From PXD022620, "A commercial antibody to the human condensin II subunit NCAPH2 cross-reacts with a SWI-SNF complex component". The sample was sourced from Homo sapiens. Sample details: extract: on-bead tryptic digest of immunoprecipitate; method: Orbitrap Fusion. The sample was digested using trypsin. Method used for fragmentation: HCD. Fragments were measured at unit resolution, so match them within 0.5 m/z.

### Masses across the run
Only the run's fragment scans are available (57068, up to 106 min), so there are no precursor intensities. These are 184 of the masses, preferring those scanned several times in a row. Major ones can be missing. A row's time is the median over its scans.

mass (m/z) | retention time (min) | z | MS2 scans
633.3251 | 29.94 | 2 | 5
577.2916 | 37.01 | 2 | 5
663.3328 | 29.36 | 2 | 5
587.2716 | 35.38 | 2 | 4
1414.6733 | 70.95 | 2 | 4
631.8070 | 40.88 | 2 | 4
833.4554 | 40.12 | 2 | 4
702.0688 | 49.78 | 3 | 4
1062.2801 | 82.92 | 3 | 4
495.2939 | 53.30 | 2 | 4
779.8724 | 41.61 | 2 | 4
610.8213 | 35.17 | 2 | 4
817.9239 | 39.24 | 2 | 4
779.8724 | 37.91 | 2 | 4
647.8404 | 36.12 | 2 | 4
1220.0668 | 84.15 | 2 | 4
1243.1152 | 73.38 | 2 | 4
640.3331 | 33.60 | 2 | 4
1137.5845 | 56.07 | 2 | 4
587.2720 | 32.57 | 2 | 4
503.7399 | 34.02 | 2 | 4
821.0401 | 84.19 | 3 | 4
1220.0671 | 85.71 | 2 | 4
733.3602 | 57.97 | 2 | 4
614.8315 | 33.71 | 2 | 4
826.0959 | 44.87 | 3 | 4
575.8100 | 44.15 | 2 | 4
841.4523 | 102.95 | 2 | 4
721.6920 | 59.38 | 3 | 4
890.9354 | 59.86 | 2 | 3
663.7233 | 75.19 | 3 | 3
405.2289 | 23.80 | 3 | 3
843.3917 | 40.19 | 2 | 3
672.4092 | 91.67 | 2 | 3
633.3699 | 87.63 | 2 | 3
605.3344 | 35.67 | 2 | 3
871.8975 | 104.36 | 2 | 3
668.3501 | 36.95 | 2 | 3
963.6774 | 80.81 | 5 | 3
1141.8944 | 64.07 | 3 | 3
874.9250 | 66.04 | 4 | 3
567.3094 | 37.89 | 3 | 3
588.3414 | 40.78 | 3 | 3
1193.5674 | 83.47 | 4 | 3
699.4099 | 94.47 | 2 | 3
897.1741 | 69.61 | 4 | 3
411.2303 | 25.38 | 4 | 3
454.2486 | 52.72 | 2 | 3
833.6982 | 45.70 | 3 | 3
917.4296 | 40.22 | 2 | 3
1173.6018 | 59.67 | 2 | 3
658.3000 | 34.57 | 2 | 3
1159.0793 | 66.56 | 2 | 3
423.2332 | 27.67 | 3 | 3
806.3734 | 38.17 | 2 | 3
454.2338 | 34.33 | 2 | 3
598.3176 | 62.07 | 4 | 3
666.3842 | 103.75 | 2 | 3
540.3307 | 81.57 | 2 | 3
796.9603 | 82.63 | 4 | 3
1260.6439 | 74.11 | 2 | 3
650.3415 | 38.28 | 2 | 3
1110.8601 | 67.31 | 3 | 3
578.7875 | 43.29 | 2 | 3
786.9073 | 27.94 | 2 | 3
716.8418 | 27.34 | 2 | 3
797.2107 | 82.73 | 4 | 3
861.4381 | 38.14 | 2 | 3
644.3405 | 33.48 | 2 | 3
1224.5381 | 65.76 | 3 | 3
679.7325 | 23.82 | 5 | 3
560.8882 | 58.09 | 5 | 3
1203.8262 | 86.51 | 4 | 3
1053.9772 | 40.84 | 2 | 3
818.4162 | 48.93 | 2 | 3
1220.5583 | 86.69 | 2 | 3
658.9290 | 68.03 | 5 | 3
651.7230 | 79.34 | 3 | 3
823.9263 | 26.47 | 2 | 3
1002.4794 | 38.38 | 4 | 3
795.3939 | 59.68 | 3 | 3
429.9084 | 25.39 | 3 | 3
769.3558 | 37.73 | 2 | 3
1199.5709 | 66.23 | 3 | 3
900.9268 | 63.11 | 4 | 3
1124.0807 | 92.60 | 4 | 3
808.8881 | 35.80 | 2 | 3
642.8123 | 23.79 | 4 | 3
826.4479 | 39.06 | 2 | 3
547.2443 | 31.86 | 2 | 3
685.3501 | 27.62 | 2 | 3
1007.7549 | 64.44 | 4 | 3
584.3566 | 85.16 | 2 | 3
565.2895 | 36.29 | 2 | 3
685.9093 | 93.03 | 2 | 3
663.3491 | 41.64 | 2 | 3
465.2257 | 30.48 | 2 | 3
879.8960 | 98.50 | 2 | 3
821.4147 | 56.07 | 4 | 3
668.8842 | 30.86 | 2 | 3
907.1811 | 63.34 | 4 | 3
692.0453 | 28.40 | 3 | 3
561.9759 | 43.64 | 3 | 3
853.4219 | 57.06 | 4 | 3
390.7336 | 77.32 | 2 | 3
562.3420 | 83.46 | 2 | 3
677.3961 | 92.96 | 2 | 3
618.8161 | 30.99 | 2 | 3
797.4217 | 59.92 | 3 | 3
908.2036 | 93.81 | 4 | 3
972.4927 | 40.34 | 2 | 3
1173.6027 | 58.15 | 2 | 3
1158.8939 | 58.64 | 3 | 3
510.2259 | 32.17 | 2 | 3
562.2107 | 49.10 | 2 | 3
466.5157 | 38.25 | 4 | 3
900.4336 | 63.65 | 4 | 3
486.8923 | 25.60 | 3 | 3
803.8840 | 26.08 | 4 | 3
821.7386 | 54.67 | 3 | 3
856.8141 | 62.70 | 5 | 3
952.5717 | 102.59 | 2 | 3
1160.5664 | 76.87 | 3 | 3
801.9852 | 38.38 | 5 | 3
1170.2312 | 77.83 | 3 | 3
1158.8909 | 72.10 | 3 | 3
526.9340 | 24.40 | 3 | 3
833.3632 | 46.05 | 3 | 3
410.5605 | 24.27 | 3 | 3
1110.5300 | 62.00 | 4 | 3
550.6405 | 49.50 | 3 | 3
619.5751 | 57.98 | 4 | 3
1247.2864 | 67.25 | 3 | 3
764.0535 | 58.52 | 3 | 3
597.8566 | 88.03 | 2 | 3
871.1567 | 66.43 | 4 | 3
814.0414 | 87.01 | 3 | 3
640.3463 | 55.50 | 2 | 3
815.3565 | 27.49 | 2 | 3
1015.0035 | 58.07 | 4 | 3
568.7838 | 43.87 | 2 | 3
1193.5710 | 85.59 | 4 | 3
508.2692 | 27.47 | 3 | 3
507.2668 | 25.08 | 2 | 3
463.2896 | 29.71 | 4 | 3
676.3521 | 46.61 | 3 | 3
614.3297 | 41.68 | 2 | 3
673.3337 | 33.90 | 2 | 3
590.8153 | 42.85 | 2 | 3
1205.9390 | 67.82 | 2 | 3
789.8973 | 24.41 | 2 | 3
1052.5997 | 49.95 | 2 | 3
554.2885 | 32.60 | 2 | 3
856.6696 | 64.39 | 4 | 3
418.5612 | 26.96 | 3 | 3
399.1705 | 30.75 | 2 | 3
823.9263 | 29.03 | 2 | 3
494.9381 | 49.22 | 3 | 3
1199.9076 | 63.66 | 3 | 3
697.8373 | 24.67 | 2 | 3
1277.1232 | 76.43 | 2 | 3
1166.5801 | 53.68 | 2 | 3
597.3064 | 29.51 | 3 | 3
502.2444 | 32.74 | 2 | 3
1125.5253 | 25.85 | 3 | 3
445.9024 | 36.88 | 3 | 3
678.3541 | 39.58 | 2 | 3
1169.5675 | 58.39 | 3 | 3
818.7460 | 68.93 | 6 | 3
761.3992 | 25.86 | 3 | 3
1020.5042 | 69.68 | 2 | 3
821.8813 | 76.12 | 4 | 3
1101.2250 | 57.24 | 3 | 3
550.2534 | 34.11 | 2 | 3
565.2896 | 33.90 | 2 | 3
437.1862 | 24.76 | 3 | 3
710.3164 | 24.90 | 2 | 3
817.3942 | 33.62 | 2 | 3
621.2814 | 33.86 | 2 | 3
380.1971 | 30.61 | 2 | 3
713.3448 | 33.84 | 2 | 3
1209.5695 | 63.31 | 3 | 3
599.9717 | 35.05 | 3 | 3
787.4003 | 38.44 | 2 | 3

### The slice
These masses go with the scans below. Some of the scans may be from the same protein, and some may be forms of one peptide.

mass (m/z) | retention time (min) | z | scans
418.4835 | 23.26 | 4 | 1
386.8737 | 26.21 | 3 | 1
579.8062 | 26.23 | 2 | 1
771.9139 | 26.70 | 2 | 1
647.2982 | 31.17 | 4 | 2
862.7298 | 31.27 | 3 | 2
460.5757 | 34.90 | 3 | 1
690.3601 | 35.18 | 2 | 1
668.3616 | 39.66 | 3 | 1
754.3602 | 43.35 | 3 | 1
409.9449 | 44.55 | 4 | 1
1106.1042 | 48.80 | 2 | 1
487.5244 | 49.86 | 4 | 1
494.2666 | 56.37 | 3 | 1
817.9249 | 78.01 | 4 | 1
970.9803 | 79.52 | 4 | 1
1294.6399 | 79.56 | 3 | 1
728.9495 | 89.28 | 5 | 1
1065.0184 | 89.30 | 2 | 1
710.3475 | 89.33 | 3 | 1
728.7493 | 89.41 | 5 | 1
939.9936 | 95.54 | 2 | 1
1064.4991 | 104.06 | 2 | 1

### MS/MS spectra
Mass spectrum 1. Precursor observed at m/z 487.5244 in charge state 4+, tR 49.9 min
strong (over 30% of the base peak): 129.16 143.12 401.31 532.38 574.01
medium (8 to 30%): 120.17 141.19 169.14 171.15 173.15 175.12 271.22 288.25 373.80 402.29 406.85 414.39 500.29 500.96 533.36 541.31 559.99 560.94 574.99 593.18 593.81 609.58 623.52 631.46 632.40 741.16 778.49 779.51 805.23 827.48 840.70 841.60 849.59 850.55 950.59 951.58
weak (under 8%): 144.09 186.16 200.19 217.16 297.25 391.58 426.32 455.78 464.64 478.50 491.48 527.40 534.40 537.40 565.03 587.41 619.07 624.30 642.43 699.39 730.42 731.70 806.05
Peptide candidates:
1. GLPAKEDTGKTAFVMLLR - very high
From: Condensin-2 complex subunit G2 (NCAPG2, Q86XI2)
Fragment assignments: imm F at 120.17, a2+ at 143.12, b2+ at 171.15, y1+ at 175.12, y2-NH3+ at 271.22, y2+ at 288.25, y3+ at 401.31, y3+ iso1 at 402.29, b8++ at 406.85, b9-H2O++ at 426.32, y4+ at 532.38, y4+ iso1 at 533.36, y16+++ at 593.18, y11++ at 619.07, y5+ at 631.46, y5+ iso1 at 632.40, b14-H2O++ at 699.39, y13++ at 741.16, y6+ at 778.49, y6+ iso1 at 779.51, y14++ at 805.23, y15++ at 840.70, y7+ at 849.59, y7+ iso1 at 850.55, y8+ at 950.59, y8+ iso1 at 951.58

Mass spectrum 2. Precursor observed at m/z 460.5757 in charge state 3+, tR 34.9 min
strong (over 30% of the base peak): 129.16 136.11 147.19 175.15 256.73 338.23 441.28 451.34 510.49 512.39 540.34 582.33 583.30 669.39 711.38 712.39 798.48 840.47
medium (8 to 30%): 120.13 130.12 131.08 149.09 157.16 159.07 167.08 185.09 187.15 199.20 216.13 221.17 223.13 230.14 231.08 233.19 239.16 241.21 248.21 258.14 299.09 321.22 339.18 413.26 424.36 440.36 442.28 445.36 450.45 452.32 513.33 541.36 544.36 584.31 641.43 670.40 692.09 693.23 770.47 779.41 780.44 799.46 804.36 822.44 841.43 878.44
Peptide candidates:
1. VRQGVEEMLYR - very high
From: Condensin-2 complex subunit G2 (NCAPG2, Q86XI2)
Fragment assignments: imm Y at 136.11, y1-H2O+ at 157.16, y1+ at 175.15, b4++ at 221.17, b2-NH3+ at 239.16, y2-NH3+ at 321.22, y2+ at 338.23, a4+ at 413.26, b4+ at 441.28, b4+ iso1 at 442.28, y3+ at 451.34, y3+ iso1 at 452.32, b5+ at 540.34, b5+ iso1 at 541.36, y4+ at 582.33, y4+ iso1 at 583.30, b6+ at 669.39, b6+ iso1 at 670.40, y5+ at 711.38, y5+ iso1 at 712.39, b7+ at 798.48, b7+ iso1 at 799.46, y6+ at 840.47, y6+ iso1 at 841.43

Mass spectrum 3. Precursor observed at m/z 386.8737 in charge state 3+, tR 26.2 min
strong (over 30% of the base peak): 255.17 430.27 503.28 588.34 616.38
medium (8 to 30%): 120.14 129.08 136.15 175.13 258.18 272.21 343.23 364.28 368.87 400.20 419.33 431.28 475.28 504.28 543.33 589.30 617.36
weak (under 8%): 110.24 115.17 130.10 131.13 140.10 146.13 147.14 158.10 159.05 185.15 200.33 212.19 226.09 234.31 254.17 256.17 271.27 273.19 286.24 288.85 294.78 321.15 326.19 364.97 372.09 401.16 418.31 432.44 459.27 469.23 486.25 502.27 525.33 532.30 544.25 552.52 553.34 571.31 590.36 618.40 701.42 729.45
Peptide candidates:
1. NRECLLSAPR - high
From: Condensin-2 complex subunit G2 (NCAPG2, Q86XI2)
Fragment assignments: b2++ at 136.15, y1-NH3+ at 158.10, y1+ at 175.13, y2-NH3+ at 255.17, b2+ at 271.27, y2+ at 272.21, y3-NH3+ at 326.19, y3+ at 343.23, b3+ at 400.20, b3+ iso1 at 401.16, y4+ at 430.27, y4+ iso1 at 431.28, a4+ at 475.28, b4+ at 503.28, b4+ iso1 at 504.28, y5+ at 543.33, y5+ iso1 at 544.25, b5+ at 616.38, b5+ iso1 at 617.36, b6+ at 729.45

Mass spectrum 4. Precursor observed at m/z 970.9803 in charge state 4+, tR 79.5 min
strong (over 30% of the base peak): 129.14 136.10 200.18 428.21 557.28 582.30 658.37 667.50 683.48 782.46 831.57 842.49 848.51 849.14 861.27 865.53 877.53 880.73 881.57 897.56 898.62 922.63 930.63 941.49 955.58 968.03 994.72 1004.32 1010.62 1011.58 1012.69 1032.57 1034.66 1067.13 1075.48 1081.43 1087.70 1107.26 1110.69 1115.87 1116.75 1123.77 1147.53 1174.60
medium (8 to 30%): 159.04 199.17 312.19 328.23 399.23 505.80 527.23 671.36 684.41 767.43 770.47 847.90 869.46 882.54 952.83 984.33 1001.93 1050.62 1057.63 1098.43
Peptide candidates:
1. LKNLLTDVLLESPVDGWQVVEAQGEDNMETEHGSK - very high
From: Condensin-2 complex subunit G2 (NCAPG2, Q86XI2)
Fragment assignments: y1-H2O+ at 129.14, imm W at 159.04, a3+ at 328.23, y4+ at 428.21, b9++ at 505.80, y5+ at 557.28, y6+ at 658.37, b6+ at 683.48, b6+ iso1 at 684.41, a7+ at 770.47, b8+ at 897.56, b8+ iso1 at 898.62, y17++ at 930.63, y18++ at 994.72, b9+ at 1010.62, y9+ at 1032.57, y29+++ at 1067.13, y19++ at 1087.70, b20++ at 1110.69, y20++ at 1115.87, b10+ at 1123.77, y10+ at 1147.53

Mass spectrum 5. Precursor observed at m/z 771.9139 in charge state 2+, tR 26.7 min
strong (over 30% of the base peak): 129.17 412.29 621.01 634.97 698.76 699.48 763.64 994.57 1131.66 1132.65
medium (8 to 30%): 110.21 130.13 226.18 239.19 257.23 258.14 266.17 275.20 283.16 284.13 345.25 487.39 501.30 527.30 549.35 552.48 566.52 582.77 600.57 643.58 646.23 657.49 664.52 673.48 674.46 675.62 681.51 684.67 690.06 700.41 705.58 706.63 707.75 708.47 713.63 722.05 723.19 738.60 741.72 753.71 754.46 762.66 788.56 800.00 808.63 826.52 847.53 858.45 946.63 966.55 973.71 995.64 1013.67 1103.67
Peptide candidates:
1. VREVLSYFHHQK - very high
From: Condensin-2 complex subunit G2 (NCAPG2, Q86XI2)
Fragment assignments: imm H at 110.21, y1-H2O+ at 129.17, b2-NH3+ at 239.19, y2-H2O+ at 257.23, y2-NH3+ at 258.14, y2+ at 275.20, y3+ at 412.29, y4+ at 549.35, b10++ at 634.97, b7+ at 847.53, y7+ at 946.63, b8+ at 994.57, b8+ iso1 at 995.64, b9+ at 1131.66, b9+ iso1 at 1132.65

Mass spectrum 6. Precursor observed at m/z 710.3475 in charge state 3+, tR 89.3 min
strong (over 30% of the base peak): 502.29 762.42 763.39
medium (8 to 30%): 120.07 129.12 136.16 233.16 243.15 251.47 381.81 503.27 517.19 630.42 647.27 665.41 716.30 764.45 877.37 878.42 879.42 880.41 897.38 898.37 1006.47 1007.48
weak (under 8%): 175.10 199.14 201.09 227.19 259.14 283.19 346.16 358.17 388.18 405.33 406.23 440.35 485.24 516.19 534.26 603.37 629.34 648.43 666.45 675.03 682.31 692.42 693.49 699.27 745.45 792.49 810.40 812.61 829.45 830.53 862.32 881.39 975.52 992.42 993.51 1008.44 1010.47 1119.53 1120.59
Peptide candidates:
1. QFEELYSLLEDPYPMVR - very high
From: Condensin-2 complex subunit G2 (NCAPG2, Q86XI2)
Fragment assignments: imm F at 120.07, imm Y at 136.16, y1+ at 175.10, b2-NH3+ at 259.14, y6++ at 381.81, y4-NH3+ at 485.24, y4+ at 502.29, y4+ iso1 at 503.27, b4-H2O+ at 516.19, b4-NH3+ at 517.19, b4+ at 534.26, b5-H2O+ at 629.34, b5+ at 647.27, y5+ at 665.41, y6-NH3+ at 745.45, y6+ at 762.42, y6+ iso1 at 763.39, b6+ at 810.40, y7+ at 877.37, y7+ iso1 at 878.42, b7-H2O+ at 879.42, b7+ at 897.38, y8+ at 1006.47, y8+ iso1 at 1007.48, b8+ at 1010.47, y9+ at 1119.53, y9+ iso1 at 1120.59

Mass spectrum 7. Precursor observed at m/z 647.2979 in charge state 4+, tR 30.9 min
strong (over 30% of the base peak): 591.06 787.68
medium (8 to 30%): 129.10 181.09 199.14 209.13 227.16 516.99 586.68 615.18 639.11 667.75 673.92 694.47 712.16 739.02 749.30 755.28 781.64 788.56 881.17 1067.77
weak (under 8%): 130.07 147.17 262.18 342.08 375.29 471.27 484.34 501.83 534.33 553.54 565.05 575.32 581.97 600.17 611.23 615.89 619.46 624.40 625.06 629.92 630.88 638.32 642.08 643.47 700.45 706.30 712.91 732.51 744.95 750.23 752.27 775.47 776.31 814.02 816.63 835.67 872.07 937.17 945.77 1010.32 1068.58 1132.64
Peptide candidates:
1. EPPEDEEEEDGREKENVTVLDK - very high
From: Condensin-2 complex subunit G2 (NCAPG2, Q86XI2)
Fragment assignments: y1-H2O+ at 129.10, y1+ at 147.17, a2+ at 199.14, b2-H2O+ at 209.13, b2+ at 227.16, y2+ at 262.18, y3+ at 375.29, y5+ at 575.32, y17+++ at 673.92, y12++ at 694.47, y18+++ at 712.16, y19+++ at 755.28, y20+++ at 787.68, y14++ at 816.63, b14++ at 835.67, y15++ at 881.17, y16++ at 945.77, y18++ at 1067.77

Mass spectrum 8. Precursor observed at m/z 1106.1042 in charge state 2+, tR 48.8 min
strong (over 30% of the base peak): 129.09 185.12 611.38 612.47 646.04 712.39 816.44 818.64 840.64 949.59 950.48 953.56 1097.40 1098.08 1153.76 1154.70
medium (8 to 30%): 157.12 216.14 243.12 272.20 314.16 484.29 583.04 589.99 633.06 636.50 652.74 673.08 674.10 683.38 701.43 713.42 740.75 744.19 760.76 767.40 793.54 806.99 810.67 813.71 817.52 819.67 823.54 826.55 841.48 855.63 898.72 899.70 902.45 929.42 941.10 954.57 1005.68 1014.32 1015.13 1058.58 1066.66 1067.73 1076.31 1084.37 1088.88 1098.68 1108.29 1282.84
Peptide candidates:
1. ALETSKADLESLLQTPGGKPR - very high
From: Condensin-2 complex subunit G2 (NCAPG2, Q86XI2)
Fragment assignments: a2+ or y1-H2O+ at 157.12, b2+ at 185.12, y2+ at 272.20, b3+ at 314.16, b5-H2O+ at 484.29, y6+ at 611.38, y6+ iso1 at 612.47, b7-H2O+ at 683.38, b7+ at 701.43, y7+ at 712.39, y7+ iso1 at 713.42, b8+ at 816.44, b8+ iso1 at 817.52, y8-NH3+ at 823.54, y8+ or b16-H2O++ at 840.64, y16++ at 855.63, b9+ at 929.42, y18++ at 949.59, y9+ at 953.56, y9+ iso1 at 954.57, y19++ at 1014.32, b10+ at 1058.58, y10+ at 1066.66, precursor-H2O++ at 1097.40, precursor-NH3++ at 1098.08, y11+ at 1153.76, y11+ iso1 at 1154.70, y12+ at 1282.84

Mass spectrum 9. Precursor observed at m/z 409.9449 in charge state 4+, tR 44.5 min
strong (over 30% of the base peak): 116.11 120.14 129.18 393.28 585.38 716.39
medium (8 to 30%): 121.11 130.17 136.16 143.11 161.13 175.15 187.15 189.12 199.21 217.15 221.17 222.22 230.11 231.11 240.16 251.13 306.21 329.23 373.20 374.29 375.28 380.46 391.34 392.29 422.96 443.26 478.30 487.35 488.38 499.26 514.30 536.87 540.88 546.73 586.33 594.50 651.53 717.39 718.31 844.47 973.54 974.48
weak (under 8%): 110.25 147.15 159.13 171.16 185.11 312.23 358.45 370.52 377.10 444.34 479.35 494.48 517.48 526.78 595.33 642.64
Peptide candidates:
1. STFNDVEKMAAHMR - very high
From: Activity-dependent neuroprotector homeobox protein (ADNP, Q9H2P0)
Fragment assignments: imm H at 110.25, imm F at 120.14, a2+ at 161.13, b2-H2O+ at 171.16, y1+ at 175.15, b2+ at 189.12, y2+ at 306.21, y7++ at 422.96, y3+ at 443.26, y8++ at 487.35, y4+ at 514.30, y13+++ at 517.48, b9++ at 526.78, y9++ at 536.87, y5+ at 585.38, y5+ iso1 at 586.33, y10++ at 594.50, y11++ at 651.53, y6+ at 716.39, y6+ iso1 at 717.39, y7+ at 844.47, y8+ at 973.54, y8+ iso1 at 974.48

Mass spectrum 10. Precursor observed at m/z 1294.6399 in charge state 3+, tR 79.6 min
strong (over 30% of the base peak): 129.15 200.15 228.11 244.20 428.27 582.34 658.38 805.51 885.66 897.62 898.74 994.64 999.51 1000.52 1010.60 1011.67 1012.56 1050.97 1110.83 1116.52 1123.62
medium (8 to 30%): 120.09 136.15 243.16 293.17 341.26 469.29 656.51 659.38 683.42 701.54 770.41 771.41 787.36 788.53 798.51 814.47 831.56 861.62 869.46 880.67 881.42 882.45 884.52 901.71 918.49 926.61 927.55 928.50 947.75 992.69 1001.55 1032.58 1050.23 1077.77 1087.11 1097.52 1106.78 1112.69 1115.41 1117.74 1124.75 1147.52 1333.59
Peptide candidates:
1. LKNLLTDVLLESPVDGWQVVEAQGEDNMETEHGSK picked at isotope +1 - high
2. LKNLLTDVLLESPVDGWQVVEAQ(+0.98)GEDNMETEHGSK - very low
From: Condensin-2 complex subunit G2 (NCAPG2, Q86XI2)
Fragment assignments under the best match: y1-H2O+ at 129.15, y4+ at 428.27, b4+ at 469.29, b5+ at 582.34, y6+ at 658.38, b6+ at 683.42, y7-NH3+ or a7+ at 770.41, y7+ at 787.36, b7+ at 798.51, y15++ at 831.56, b8+ at 897.62, y8+ at 918.49, b17++ at 947.75, b9-H2O+ at 992.69, y18++ at 994.64, b9+ at 1010.60, b18++ at 1011.67, y9+ at 1032.58, b10-NH3+ at 1106.78, b20++ at 1110.83, b10+ at 1123.62, b10+ iso1 at 1124.75, y10+ at 1147.52, y12+ at 1333.59

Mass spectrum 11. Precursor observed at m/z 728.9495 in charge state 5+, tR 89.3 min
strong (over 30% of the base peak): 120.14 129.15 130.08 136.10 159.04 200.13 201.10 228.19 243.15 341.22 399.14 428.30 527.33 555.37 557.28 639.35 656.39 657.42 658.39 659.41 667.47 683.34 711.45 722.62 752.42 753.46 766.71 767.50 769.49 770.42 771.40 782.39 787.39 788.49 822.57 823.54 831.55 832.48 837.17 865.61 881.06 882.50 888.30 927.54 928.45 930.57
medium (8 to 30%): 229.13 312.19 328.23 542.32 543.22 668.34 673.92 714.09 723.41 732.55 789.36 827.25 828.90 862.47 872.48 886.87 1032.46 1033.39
Peptide candidates:
1. NLLTDVLLESPVDGWQVVEAQGEDNMETEHGSK picked at isotope +1 - very high
From: Condensin-2 complex subunit G2 (NCAPG2, Q86XI2)
Fragment assignments: y1-H2O+ at 129.15, imm W at 159.04, a2+ at 200.13, b2+ at 228.19, b3+ at 341.22, y4+ at 428.30, y5+ or b5+ at 557.28, b6+ at 656.39, b6+ iso1 at 657.42, y6+ at 658.39, b7+ at 769.49, y7+ at 787.39, b15++ at 827.25, y16++ at 881.06, b8+ at 882.50, y17++ at 930.57, y9+ at 1032.46

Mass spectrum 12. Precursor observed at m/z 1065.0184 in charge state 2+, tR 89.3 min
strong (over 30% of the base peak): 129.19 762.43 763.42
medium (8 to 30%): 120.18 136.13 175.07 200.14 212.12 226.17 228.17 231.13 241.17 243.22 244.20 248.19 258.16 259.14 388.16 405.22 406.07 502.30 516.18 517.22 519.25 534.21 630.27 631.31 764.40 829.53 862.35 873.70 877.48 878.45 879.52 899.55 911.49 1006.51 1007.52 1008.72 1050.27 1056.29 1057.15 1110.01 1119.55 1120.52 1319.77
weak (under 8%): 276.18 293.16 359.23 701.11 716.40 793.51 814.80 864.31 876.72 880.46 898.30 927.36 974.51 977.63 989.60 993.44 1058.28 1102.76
The same neutral mass as scan 6, at another charge and at about the same time. The peaks in common include that scan's b4+, y1+, y4+, y6+, y7+, y8+ and y9+.
Peptide candidates:
1. QFEELYSLLEDPYPMVR - very high
From: Condensin-2 complex subunit G2 (NCAPG2, Q86XI2)
Fragment assignments: imm F at 120.18, imm Y at 136.13, y1+ at 175.07, a2+ at 248.19, b2-H2O+ at 258.16, b2-NH3+ at 259.14, b2+ at 276.18, b3-NH3+ at 388.16, b3+ or y3+ at 405.22, y4+ at 502.30, b4-H2O+ at 516.18, b4-NH3+ at 517.22, b4+ at 534.21, b5-NH3+ at 630.27, y6+ at 762.43, y6+ iso1 at 763.42, b6-NH3+ at 793.51, y7+ at 877.48, y7+ iso1 at 878.45, y15++ at 927.36, y8-NH3+ at 989.60, b8-NH3+ at 993.44, y8+ at 1006.51, y8+ iso1 at 1007.52, precursor-H2O++ at 1056.29, y9+ at 1119.55, y9+ iso1 at 1120.52, y11+ at 1319.77

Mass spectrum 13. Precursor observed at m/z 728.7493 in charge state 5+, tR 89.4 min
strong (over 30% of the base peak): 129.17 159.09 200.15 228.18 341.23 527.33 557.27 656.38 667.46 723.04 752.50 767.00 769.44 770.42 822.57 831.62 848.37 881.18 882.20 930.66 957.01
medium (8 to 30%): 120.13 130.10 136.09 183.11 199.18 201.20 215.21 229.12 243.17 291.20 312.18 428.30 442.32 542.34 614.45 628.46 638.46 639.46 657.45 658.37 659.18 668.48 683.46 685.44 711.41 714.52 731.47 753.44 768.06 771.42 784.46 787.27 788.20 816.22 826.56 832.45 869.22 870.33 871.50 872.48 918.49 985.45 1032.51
Against scan 4, the neutral mass is about 241.18 Da lighter. The peaks in common include scan 4's y4+, y6+, y9+ and y17++. Shifted by that mass: that scan's b6+ to 442.32 (b4+ here), b8+ to 656.38 (b6+ here), b9+ to 769.44 (b7+ here).
Peptide candidates:
1. NLLTDVLLESPVDGWQVVEAQGEDNMETEHGSK - very high
From: Condensin-2 complex subunit G2 (NCAPG2, Q86XI2)
Fragment assignments: y1-H2O+ at 129.17, imm W at 159.09, a2+ at 200.15, b2+ at 228.18, y3+ at 291.20, b3+ at 341.23, y4+ at 428.30, b4+ at 442.32, y5+ or b5+ at 557.27, b6+ at 656.38, b6+ iso1 at 657.45, y6+ at 658.37, y12++ at 667.46, y13++ at 731.47, y14++ at 767.00, b7+ at 769.44, b7+ iso1 at 770.42, y7+ at 787.27, y23+++ at 848.37, y16++ at 881.18, y8+ at 918.49, y17++ at 930.66, y18-H2O++ at 985.45, y9+ at 1032.51

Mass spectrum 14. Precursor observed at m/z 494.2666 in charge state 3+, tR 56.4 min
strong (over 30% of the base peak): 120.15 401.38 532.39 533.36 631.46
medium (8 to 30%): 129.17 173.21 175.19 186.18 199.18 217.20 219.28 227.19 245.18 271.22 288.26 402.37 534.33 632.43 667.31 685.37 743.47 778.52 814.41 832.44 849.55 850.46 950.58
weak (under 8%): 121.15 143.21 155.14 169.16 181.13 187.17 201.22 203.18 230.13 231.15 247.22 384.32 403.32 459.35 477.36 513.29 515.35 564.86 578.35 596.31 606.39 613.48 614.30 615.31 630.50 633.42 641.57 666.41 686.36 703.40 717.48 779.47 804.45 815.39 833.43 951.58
Compared with scan 1, this peptide measures about 466.29 Da lighter. The peaks in common include that scan's y1+, y2+, y3+, y4+, y5+, y6+, y7+ and y8+.
Peptide candidates:
1. EDTGKTAFVMLLR - very high
From: Condensin-2 complex subunit G2 (NCAPG2, Q86XI2)
Fragment assignments: imm F at 120.15, y1+ at 175.19, y3++ at 201.22, a2+ at 217.20, b2-H2O+ at 227.19, b2+ at 245.18, y2-NH3+ at 271.22, y2+ at 288.26, y3-NH3+ at 384.32, y3+ at 401.38, y3+ iso1 at 402.37, b5-H2O+ at 513.29, y4-NH3+ at 515.35, y4+ at 532.39, y4+ iso1 at 533.36, y5-H2O+ at 613.48, y5+ at 631.46, b7-H2O+ at 685.37, b7+ at 703.40, y6+ at 778.52, y6+ iso1 at 779.47, b8-H2O+ or y7-NH3+ at 832.44, y7+ at 849.55, b8+ at 850.46, y8+ at 950.58, y8+ iso1 at 951.58

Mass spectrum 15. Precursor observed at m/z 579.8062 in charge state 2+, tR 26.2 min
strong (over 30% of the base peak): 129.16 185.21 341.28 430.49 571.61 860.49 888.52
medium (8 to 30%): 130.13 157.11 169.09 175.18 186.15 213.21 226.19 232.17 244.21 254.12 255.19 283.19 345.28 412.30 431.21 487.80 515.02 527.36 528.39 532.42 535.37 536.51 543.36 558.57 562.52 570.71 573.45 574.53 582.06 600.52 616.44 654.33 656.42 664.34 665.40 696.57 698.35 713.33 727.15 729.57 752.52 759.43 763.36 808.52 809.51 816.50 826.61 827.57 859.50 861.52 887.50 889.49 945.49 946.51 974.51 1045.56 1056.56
Same neutral mass as scan 3, in a different charge state and at about the same time. The peaks in common include scan 3's b5+, b6+, y1+, y4+ and y5+.
Peptide candidates:
1. NRECLLSAPR - high
From: Condensin-2 complex subunit G2 (NCAPG2, Q86XI2)
Fragment assignments: y1-H2O+ at 157.11, y1+ at 175.18, b2-NH3+ or y2-H2O+ at 254.12, y2-NH3+ at 255.19, y4-H2O+ at 412.30, y4+ at 430.49, y5+ at 543.36, precursor-H2O++ at 570.71, b5+ at 616.44, y6+ at 656.42, b6+ at 729.57, y7+ at 759.43, b7+ at 816.50, b8+ at 887.50, y8+ at 888.52, y8+ iso1 at 889.49

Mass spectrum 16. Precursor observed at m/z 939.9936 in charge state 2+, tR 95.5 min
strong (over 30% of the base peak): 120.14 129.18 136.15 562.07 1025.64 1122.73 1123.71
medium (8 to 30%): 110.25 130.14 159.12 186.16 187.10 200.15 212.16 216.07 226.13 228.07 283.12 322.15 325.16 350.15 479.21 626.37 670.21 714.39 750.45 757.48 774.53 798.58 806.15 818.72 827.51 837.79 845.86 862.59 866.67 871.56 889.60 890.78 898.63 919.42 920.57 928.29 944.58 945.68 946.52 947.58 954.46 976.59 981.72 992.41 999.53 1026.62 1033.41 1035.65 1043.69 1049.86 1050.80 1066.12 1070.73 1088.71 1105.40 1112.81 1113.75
Peptide candidates:
1. YWEM(+15.99)MPPTILIDLLK - moderate
2. YWEMM(+15.99)PPTILIDLLK - very low
From: Condensin-2 complex subunit G2 (NCAPG2, Q86XI2)
Fragment assignments under the best match: y1-H2O+ at 129.18, imm W at 159.12, a2+ at 322.15, b2+ at 350.15, b3+ at 479.21, y10++ at 562.07, b4+ at 626.37, y6+ at 714.39, y7+ at 827.51, y9+ at 1025.64, y9+ iso1 at 1026.62, y10+ at 1122.73, y10+ iso1 at 1123.71

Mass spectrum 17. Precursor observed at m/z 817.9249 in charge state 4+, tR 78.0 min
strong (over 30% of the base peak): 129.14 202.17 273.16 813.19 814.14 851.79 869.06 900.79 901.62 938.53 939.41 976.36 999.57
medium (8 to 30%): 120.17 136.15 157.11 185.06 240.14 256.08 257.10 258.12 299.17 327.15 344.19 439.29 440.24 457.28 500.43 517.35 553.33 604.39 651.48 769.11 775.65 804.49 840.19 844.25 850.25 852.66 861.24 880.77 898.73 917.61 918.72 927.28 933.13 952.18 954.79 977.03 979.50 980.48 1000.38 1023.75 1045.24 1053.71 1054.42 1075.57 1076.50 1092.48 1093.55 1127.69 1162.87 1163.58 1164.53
Peptide candidates:
1. SNAALLFVEAFPIRDPNLHAIEMDSEIQK - very high
From: Condensin-2 complex subunit G2 (NCAPG2, Q86XI2)
Fragment assignments: imm F at 120.17, y1-H2O+ at 129.14, b2-NH3+ at 185.06, b2+ at 202.17, b3+ at 273.16, b4-NH3+ at 327.15, b4+ at 344.19, b5-H2O+ at 439.29, b5-NH3+ at 440.24, b5+ at 457.28, y4+ at 517.35, b6-NH3+ at 553.33, y5+ at 604.39, y14++ at 813.19, y22+++ at 851.79, y23+++ at 900.79, y24+++ at 938.53, y8+ at 979.50, y26+++ or b10-NH3+ at 999.57, y18++ or b19++ at 1053.71, y9-NH3+ at 1075.57, y9-NH3+ iso1 at 1076.50, y9+ at 1092.48, y9+ iso1 at 1093.55, y20++ at 1162.87, y10+ at 1163.58

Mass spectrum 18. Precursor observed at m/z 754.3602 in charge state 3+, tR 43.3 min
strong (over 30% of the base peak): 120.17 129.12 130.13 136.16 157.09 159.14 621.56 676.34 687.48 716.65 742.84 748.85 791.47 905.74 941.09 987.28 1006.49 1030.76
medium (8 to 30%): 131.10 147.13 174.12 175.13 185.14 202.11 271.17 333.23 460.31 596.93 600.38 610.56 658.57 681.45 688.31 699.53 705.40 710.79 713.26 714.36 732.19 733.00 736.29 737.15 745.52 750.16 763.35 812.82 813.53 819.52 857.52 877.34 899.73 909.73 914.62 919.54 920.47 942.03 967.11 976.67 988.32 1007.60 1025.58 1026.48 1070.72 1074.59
Peptide candidates:
1. NSSYGKVEGFWSKDQSQWK - very high
From: Activity-dependent neuroprotector homeobox protein (ADNP, Q9H2P0)
Fragment assignments: imm F at 120.17, y1-H2O+ at 129.12, imm Y at 136.16, y1+ at 147.13, imm W at 159.14, a2+ at 174.12, b2+ at 202.11, b3-H2O+ at 271.17, y2+ at 333.23, y7++ or y11-H2O+++ at 460.31, y9++ at 596.93, y5+ at 676.34, y17+++ at 687.48, y18+++ at 716.65, b7+ or b13++ at 736.29, y12++ at 763.35, y6+ at 791.47, y13++ at 812.82, b15++ at 857.52, y15++ at 905.74, y7+ at 919.54, y16++ at 987.28, y8+ at 1006.49, y8+ iso1 at 1007.60, y17++ at 1030.76

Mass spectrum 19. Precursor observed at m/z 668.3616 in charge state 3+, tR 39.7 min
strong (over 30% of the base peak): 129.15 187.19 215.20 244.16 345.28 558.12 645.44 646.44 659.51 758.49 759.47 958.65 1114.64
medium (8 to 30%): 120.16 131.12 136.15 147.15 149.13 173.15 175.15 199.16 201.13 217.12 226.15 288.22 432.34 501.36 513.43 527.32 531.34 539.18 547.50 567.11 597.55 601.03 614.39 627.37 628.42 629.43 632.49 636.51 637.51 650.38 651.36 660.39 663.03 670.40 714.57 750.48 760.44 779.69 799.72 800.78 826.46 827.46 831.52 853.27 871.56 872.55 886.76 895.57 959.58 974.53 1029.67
Peptide candidates:
1. LTQSKAESEASLLNVSTPK - very high
From: ATPase family AAA domain-containing protein 5 (ATAD5, Q96QE3)
Fragment assignments: y1-H2O+ at 129.15, y1+ at 147.15, y3++ at 173.15, a2+ at 187.19, b2+ at 215.20, y2+ at 244.16, y3+ at 345.28, y4+ at 432.34, y5+ at 531.34, b11++ at 567.11, b12-H2O++ or y12-H2O++ at 614.39, y6-H2O+ at 627.37, b6+ at 629.43, y6+ at 645.44, y6+ iso1 at 646.44, y14-H2O++ at 714.57, y7+ or b7+ at 758.49, y8+ at 871.56, y8+ iso1 at 872.55, y9+ at 958.65, y9+ iso1 at 959.58, b9+ at 974.53, y10+ at 1029.67

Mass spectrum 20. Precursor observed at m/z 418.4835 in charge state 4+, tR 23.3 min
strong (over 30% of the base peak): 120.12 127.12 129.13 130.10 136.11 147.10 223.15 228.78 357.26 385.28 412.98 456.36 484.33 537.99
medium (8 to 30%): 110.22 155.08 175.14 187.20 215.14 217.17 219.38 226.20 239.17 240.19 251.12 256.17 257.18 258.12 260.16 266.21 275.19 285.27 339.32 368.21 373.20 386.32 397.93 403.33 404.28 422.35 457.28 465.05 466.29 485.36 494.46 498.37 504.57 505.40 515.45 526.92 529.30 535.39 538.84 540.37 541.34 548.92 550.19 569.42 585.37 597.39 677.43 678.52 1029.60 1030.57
Against scan 5, this peptide measures about 128.09 Da heavier. Shifted by that mass: that scan's y2+ to 403.33 (y3+ here), y3+ to 540.37 (y4+ here), y4+ to 677.43 (y5+ here).
Peptide candidates:
1. VREVLSYFHHQKK - very high
From: Condensin-2 complex subunit G2 (NCAPG2, Q86XI2)
Fragment assignments: imm H at 110.22, imm F at 120.12, imm Y at 136.11, y1+ at 147.10, b2-NH3+ at 239.17, b2+ at 256.17, y2+ at 275.19, y5++ at 339.32, a3+ at 357.26, b3-NH3+ at 368.21, b3+ at 385.28, y3+ at 403.33, y6++ at 412.98, a4+ at 456.36, b4-H2O+ or b11+++ at 466.29, b4+ at 484.33, b4+ iso1 at 485.36, y7++ at 494.46, y8++ at 537.99, y4+ at 540.37, y4+ iso1 at 541.34, a5+ at 569.42, b5+ at 597.39, y5+ at 677.43

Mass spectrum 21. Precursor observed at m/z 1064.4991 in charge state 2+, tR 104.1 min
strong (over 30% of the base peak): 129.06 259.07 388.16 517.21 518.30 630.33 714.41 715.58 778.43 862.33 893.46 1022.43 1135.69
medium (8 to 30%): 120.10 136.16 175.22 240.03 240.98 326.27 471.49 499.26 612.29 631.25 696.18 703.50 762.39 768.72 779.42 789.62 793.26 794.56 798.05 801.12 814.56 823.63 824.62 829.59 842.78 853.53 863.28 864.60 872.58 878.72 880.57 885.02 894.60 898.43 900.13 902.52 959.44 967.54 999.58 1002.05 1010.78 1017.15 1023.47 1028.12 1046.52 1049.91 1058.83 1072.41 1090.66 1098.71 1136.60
Peptide candidates:
1. (-17.03)-QFEELYSLLEDPYPM(+15.99)VR - very high
From: Condensin-2 complex subunit G2 (NCAPG2, Q86XI2)
Fragment assignments: imm F at 120.10, imm Y at 136.16, y1+ at 175.22, b2+ at 259.07, b3+ at 388.16, b4-H2O+ at 499.26, b4+ at 517.21, y4+ at 518.30, b5-H2O+ at 612.29, b5+ at 630.33, b5+ iso1 at 631.25, y6+ at 778.43, y6+ iso1 at 779.42, b6+ at 793.26, b7-H2O+ at 862.33, y7+ at 893.46, y7+ iso1 at 894.60, y8+ at 1022.43, y8+ iso1 at 1023.47, y9+ at 1135.69, y9+ iso1 at 1136.60

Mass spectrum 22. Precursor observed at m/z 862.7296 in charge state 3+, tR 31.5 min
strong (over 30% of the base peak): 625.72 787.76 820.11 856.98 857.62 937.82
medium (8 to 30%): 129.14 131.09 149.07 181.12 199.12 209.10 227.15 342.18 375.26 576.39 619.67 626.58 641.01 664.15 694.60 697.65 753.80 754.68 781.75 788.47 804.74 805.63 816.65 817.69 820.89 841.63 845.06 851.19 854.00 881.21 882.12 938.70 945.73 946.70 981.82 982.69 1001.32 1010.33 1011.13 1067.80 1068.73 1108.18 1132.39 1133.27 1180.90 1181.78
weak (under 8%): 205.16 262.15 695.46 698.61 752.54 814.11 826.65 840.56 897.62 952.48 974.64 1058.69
The same neutral mass as scan 7, in a different charge state. Shared peaks include scan 7's y2+, y3+, y12++, y14++, y15++, y16++, y18++ and y20+++.
Peptide candidates:
1. EPPEDEEEEDGREKENVTVLDK - very high
From: Condensin-2 complex subunit G2 (NCAPG2, Q86XI2)
Fragment assignments: y1-H2O+ at 129.14, a2+ at 199.12, b2-H2O+ at 209.10, b2+ at 227.15, y2+ at 262.15, y3+ at 375.26, b11-H2O++ at 619.67, y12++ at 694.60, y20+++ at 787.76, y7+ at 788.47, y14++ at 816.65, y21+++ at 820.11, precursor-H2O+++ at 856.98, y15++ at 881.21, y16++ at 945.73, y17++ at 1010.33, y18-H2O++ at 1058.69, y18++ at 1067.80, y19++ at 1132.39, y20++ at 1180.90

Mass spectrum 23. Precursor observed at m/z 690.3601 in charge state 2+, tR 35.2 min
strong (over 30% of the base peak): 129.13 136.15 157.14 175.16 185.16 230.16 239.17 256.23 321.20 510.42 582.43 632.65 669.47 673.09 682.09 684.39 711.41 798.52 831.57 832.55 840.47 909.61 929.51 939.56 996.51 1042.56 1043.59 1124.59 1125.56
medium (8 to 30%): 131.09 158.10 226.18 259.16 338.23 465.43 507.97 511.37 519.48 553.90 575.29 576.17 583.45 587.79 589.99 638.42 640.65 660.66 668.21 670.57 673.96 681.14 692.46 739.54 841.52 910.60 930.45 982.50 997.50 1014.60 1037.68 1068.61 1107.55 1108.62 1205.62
Same neutral mass as scan 2, in a different charge state and at about the same time. Shared peaks include scan 2's b6+, b7+, y1+, y2+, y4+, y5+ and y6+.
Peptide candidates:
1. VRQGVEEMLYR - very high
From: Condensin-2 complex subunit G2 (NCAPG2, Q86XI2)
Fragment assignments: imm Y at 136.15, y1-H2O+ at 157.14, y1+ at 175.16, b2-NH3+ at 239.17, b2+ at 256.23, y2+ at 338.23, b8++ at 465.43, y4+ at 582.43, y4+ iso1 at 583.45, b6+ at 669.47, b6+ iso1 at 670.57, y5+ at 711.41, b7+ at 798.52, y6+ at 840.47, y6+ iso1 at 841.52, b8+ at 929.51, b8+ iso1 at 930.45, y7+ at 939.56, y8+ at 996.51, y8+ iso1 at 997.50, a9+ at 1014.60, b9+ at 1042.56, b9+ iso1 at 1043.59, y9-NH3+ at 1107.55, y9-NH3+ iso1 at 1108.62, y9+ at 1124.59, y9+ iso1 at 1125.56, b10+ at 1205.62

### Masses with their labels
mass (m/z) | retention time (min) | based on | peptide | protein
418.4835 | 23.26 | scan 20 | VREVLSYFHHQKK | NCAPG2
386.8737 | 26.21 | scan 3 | NRECLLSAPR | NCAPG2
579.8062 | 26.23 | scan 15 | NRECLLSAPR | NCAPG2
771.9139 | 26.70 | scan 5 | VREVLSYFHHQK | NCAPG2
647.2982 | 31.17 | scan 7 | EPPEDEEEEDGREKENVTVLDK | NCAPG2
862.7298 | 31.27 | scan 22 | EPPEDEEEEDGREKENVTVLDK | NCAPG2
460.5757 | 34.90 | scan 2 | VRQGVEEMLYR | NCAPG2
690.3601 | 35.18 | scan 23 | VRQGVEEMLYR | NCAPG2
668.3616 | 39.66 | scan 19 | LTQSKAESEASLLNVSTPK | ATAD5
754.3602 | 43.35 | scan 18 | NSSYGKVEGFWSKDQSQWK | ADNP
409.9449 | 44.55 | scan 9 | STFNDVEKMAAHMR | ADNP
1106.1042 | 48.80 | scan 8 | ALETSKADLESLLQTPGGKPR | NCAPG2
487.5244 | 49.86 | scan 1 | GLPAKEDTGKTAFVMLLR | NCAPG2
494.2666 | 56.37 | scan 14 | EDTGKTAFVMLLR | NCAPG2
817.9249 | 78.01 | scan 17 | SNAALLFVEAFPIRDPNLHAIEMDSEIQK | NCAPG2
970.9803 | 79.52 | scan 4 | LKNLLTDVLLESPVDGWQVVEAQGEDNMETEHGSK | NCAPG2
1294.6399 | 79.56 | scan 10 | LKNLLTDVLLESPVDGWQVVEAQGEDNMETEHGSK picked at isotope +1 | NCAPG2
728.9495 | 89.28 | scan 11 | NLLTDVLLESPVDGWQVVEAQGEDNMETEHGSK picked at isotope +1 | NCAPG2
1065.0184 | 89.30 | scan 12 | QFEELYSLLEDPYPMVR | NCAPG2
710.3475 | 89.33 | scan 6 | QFEELYSLLEDPYPMVR | NCAPG2
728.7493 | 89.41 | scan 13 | NLLTDVLLESPVDGWQVVEAQGEDNMETEHGSK | NCAPG2
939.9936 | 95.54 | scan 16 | YWEM(+15.99)MPPTILIDLLK (site uncertain) | NCAPG2
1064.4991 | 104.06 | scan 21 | (-17.03)-QFEELYSLLEDPYPM(+15.99)VR | NCAPG2

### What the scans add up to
- Scans 1, 2, 3, 4, 5, 6, 7, 8, 10, 11, 12, 13, 14, 15, 16, 17, 20, 21, 22 and 23: 13 peptides of Condensin-2 complex subunit G2 (NCAPG2, Q86XI2). These scans cover residues 54-88, 155-172, 306-329, 348-393, 407-421, 588-609, 773-782 and 791-811 of its 1143 residues.
- Scans 9 and 18: 2 peptides of Activity-dependent neuroprotector homeobox protein (ADNP, Q9H2P0). These scans cover residues 519-532 and 1030-1048 of its 1102 residues.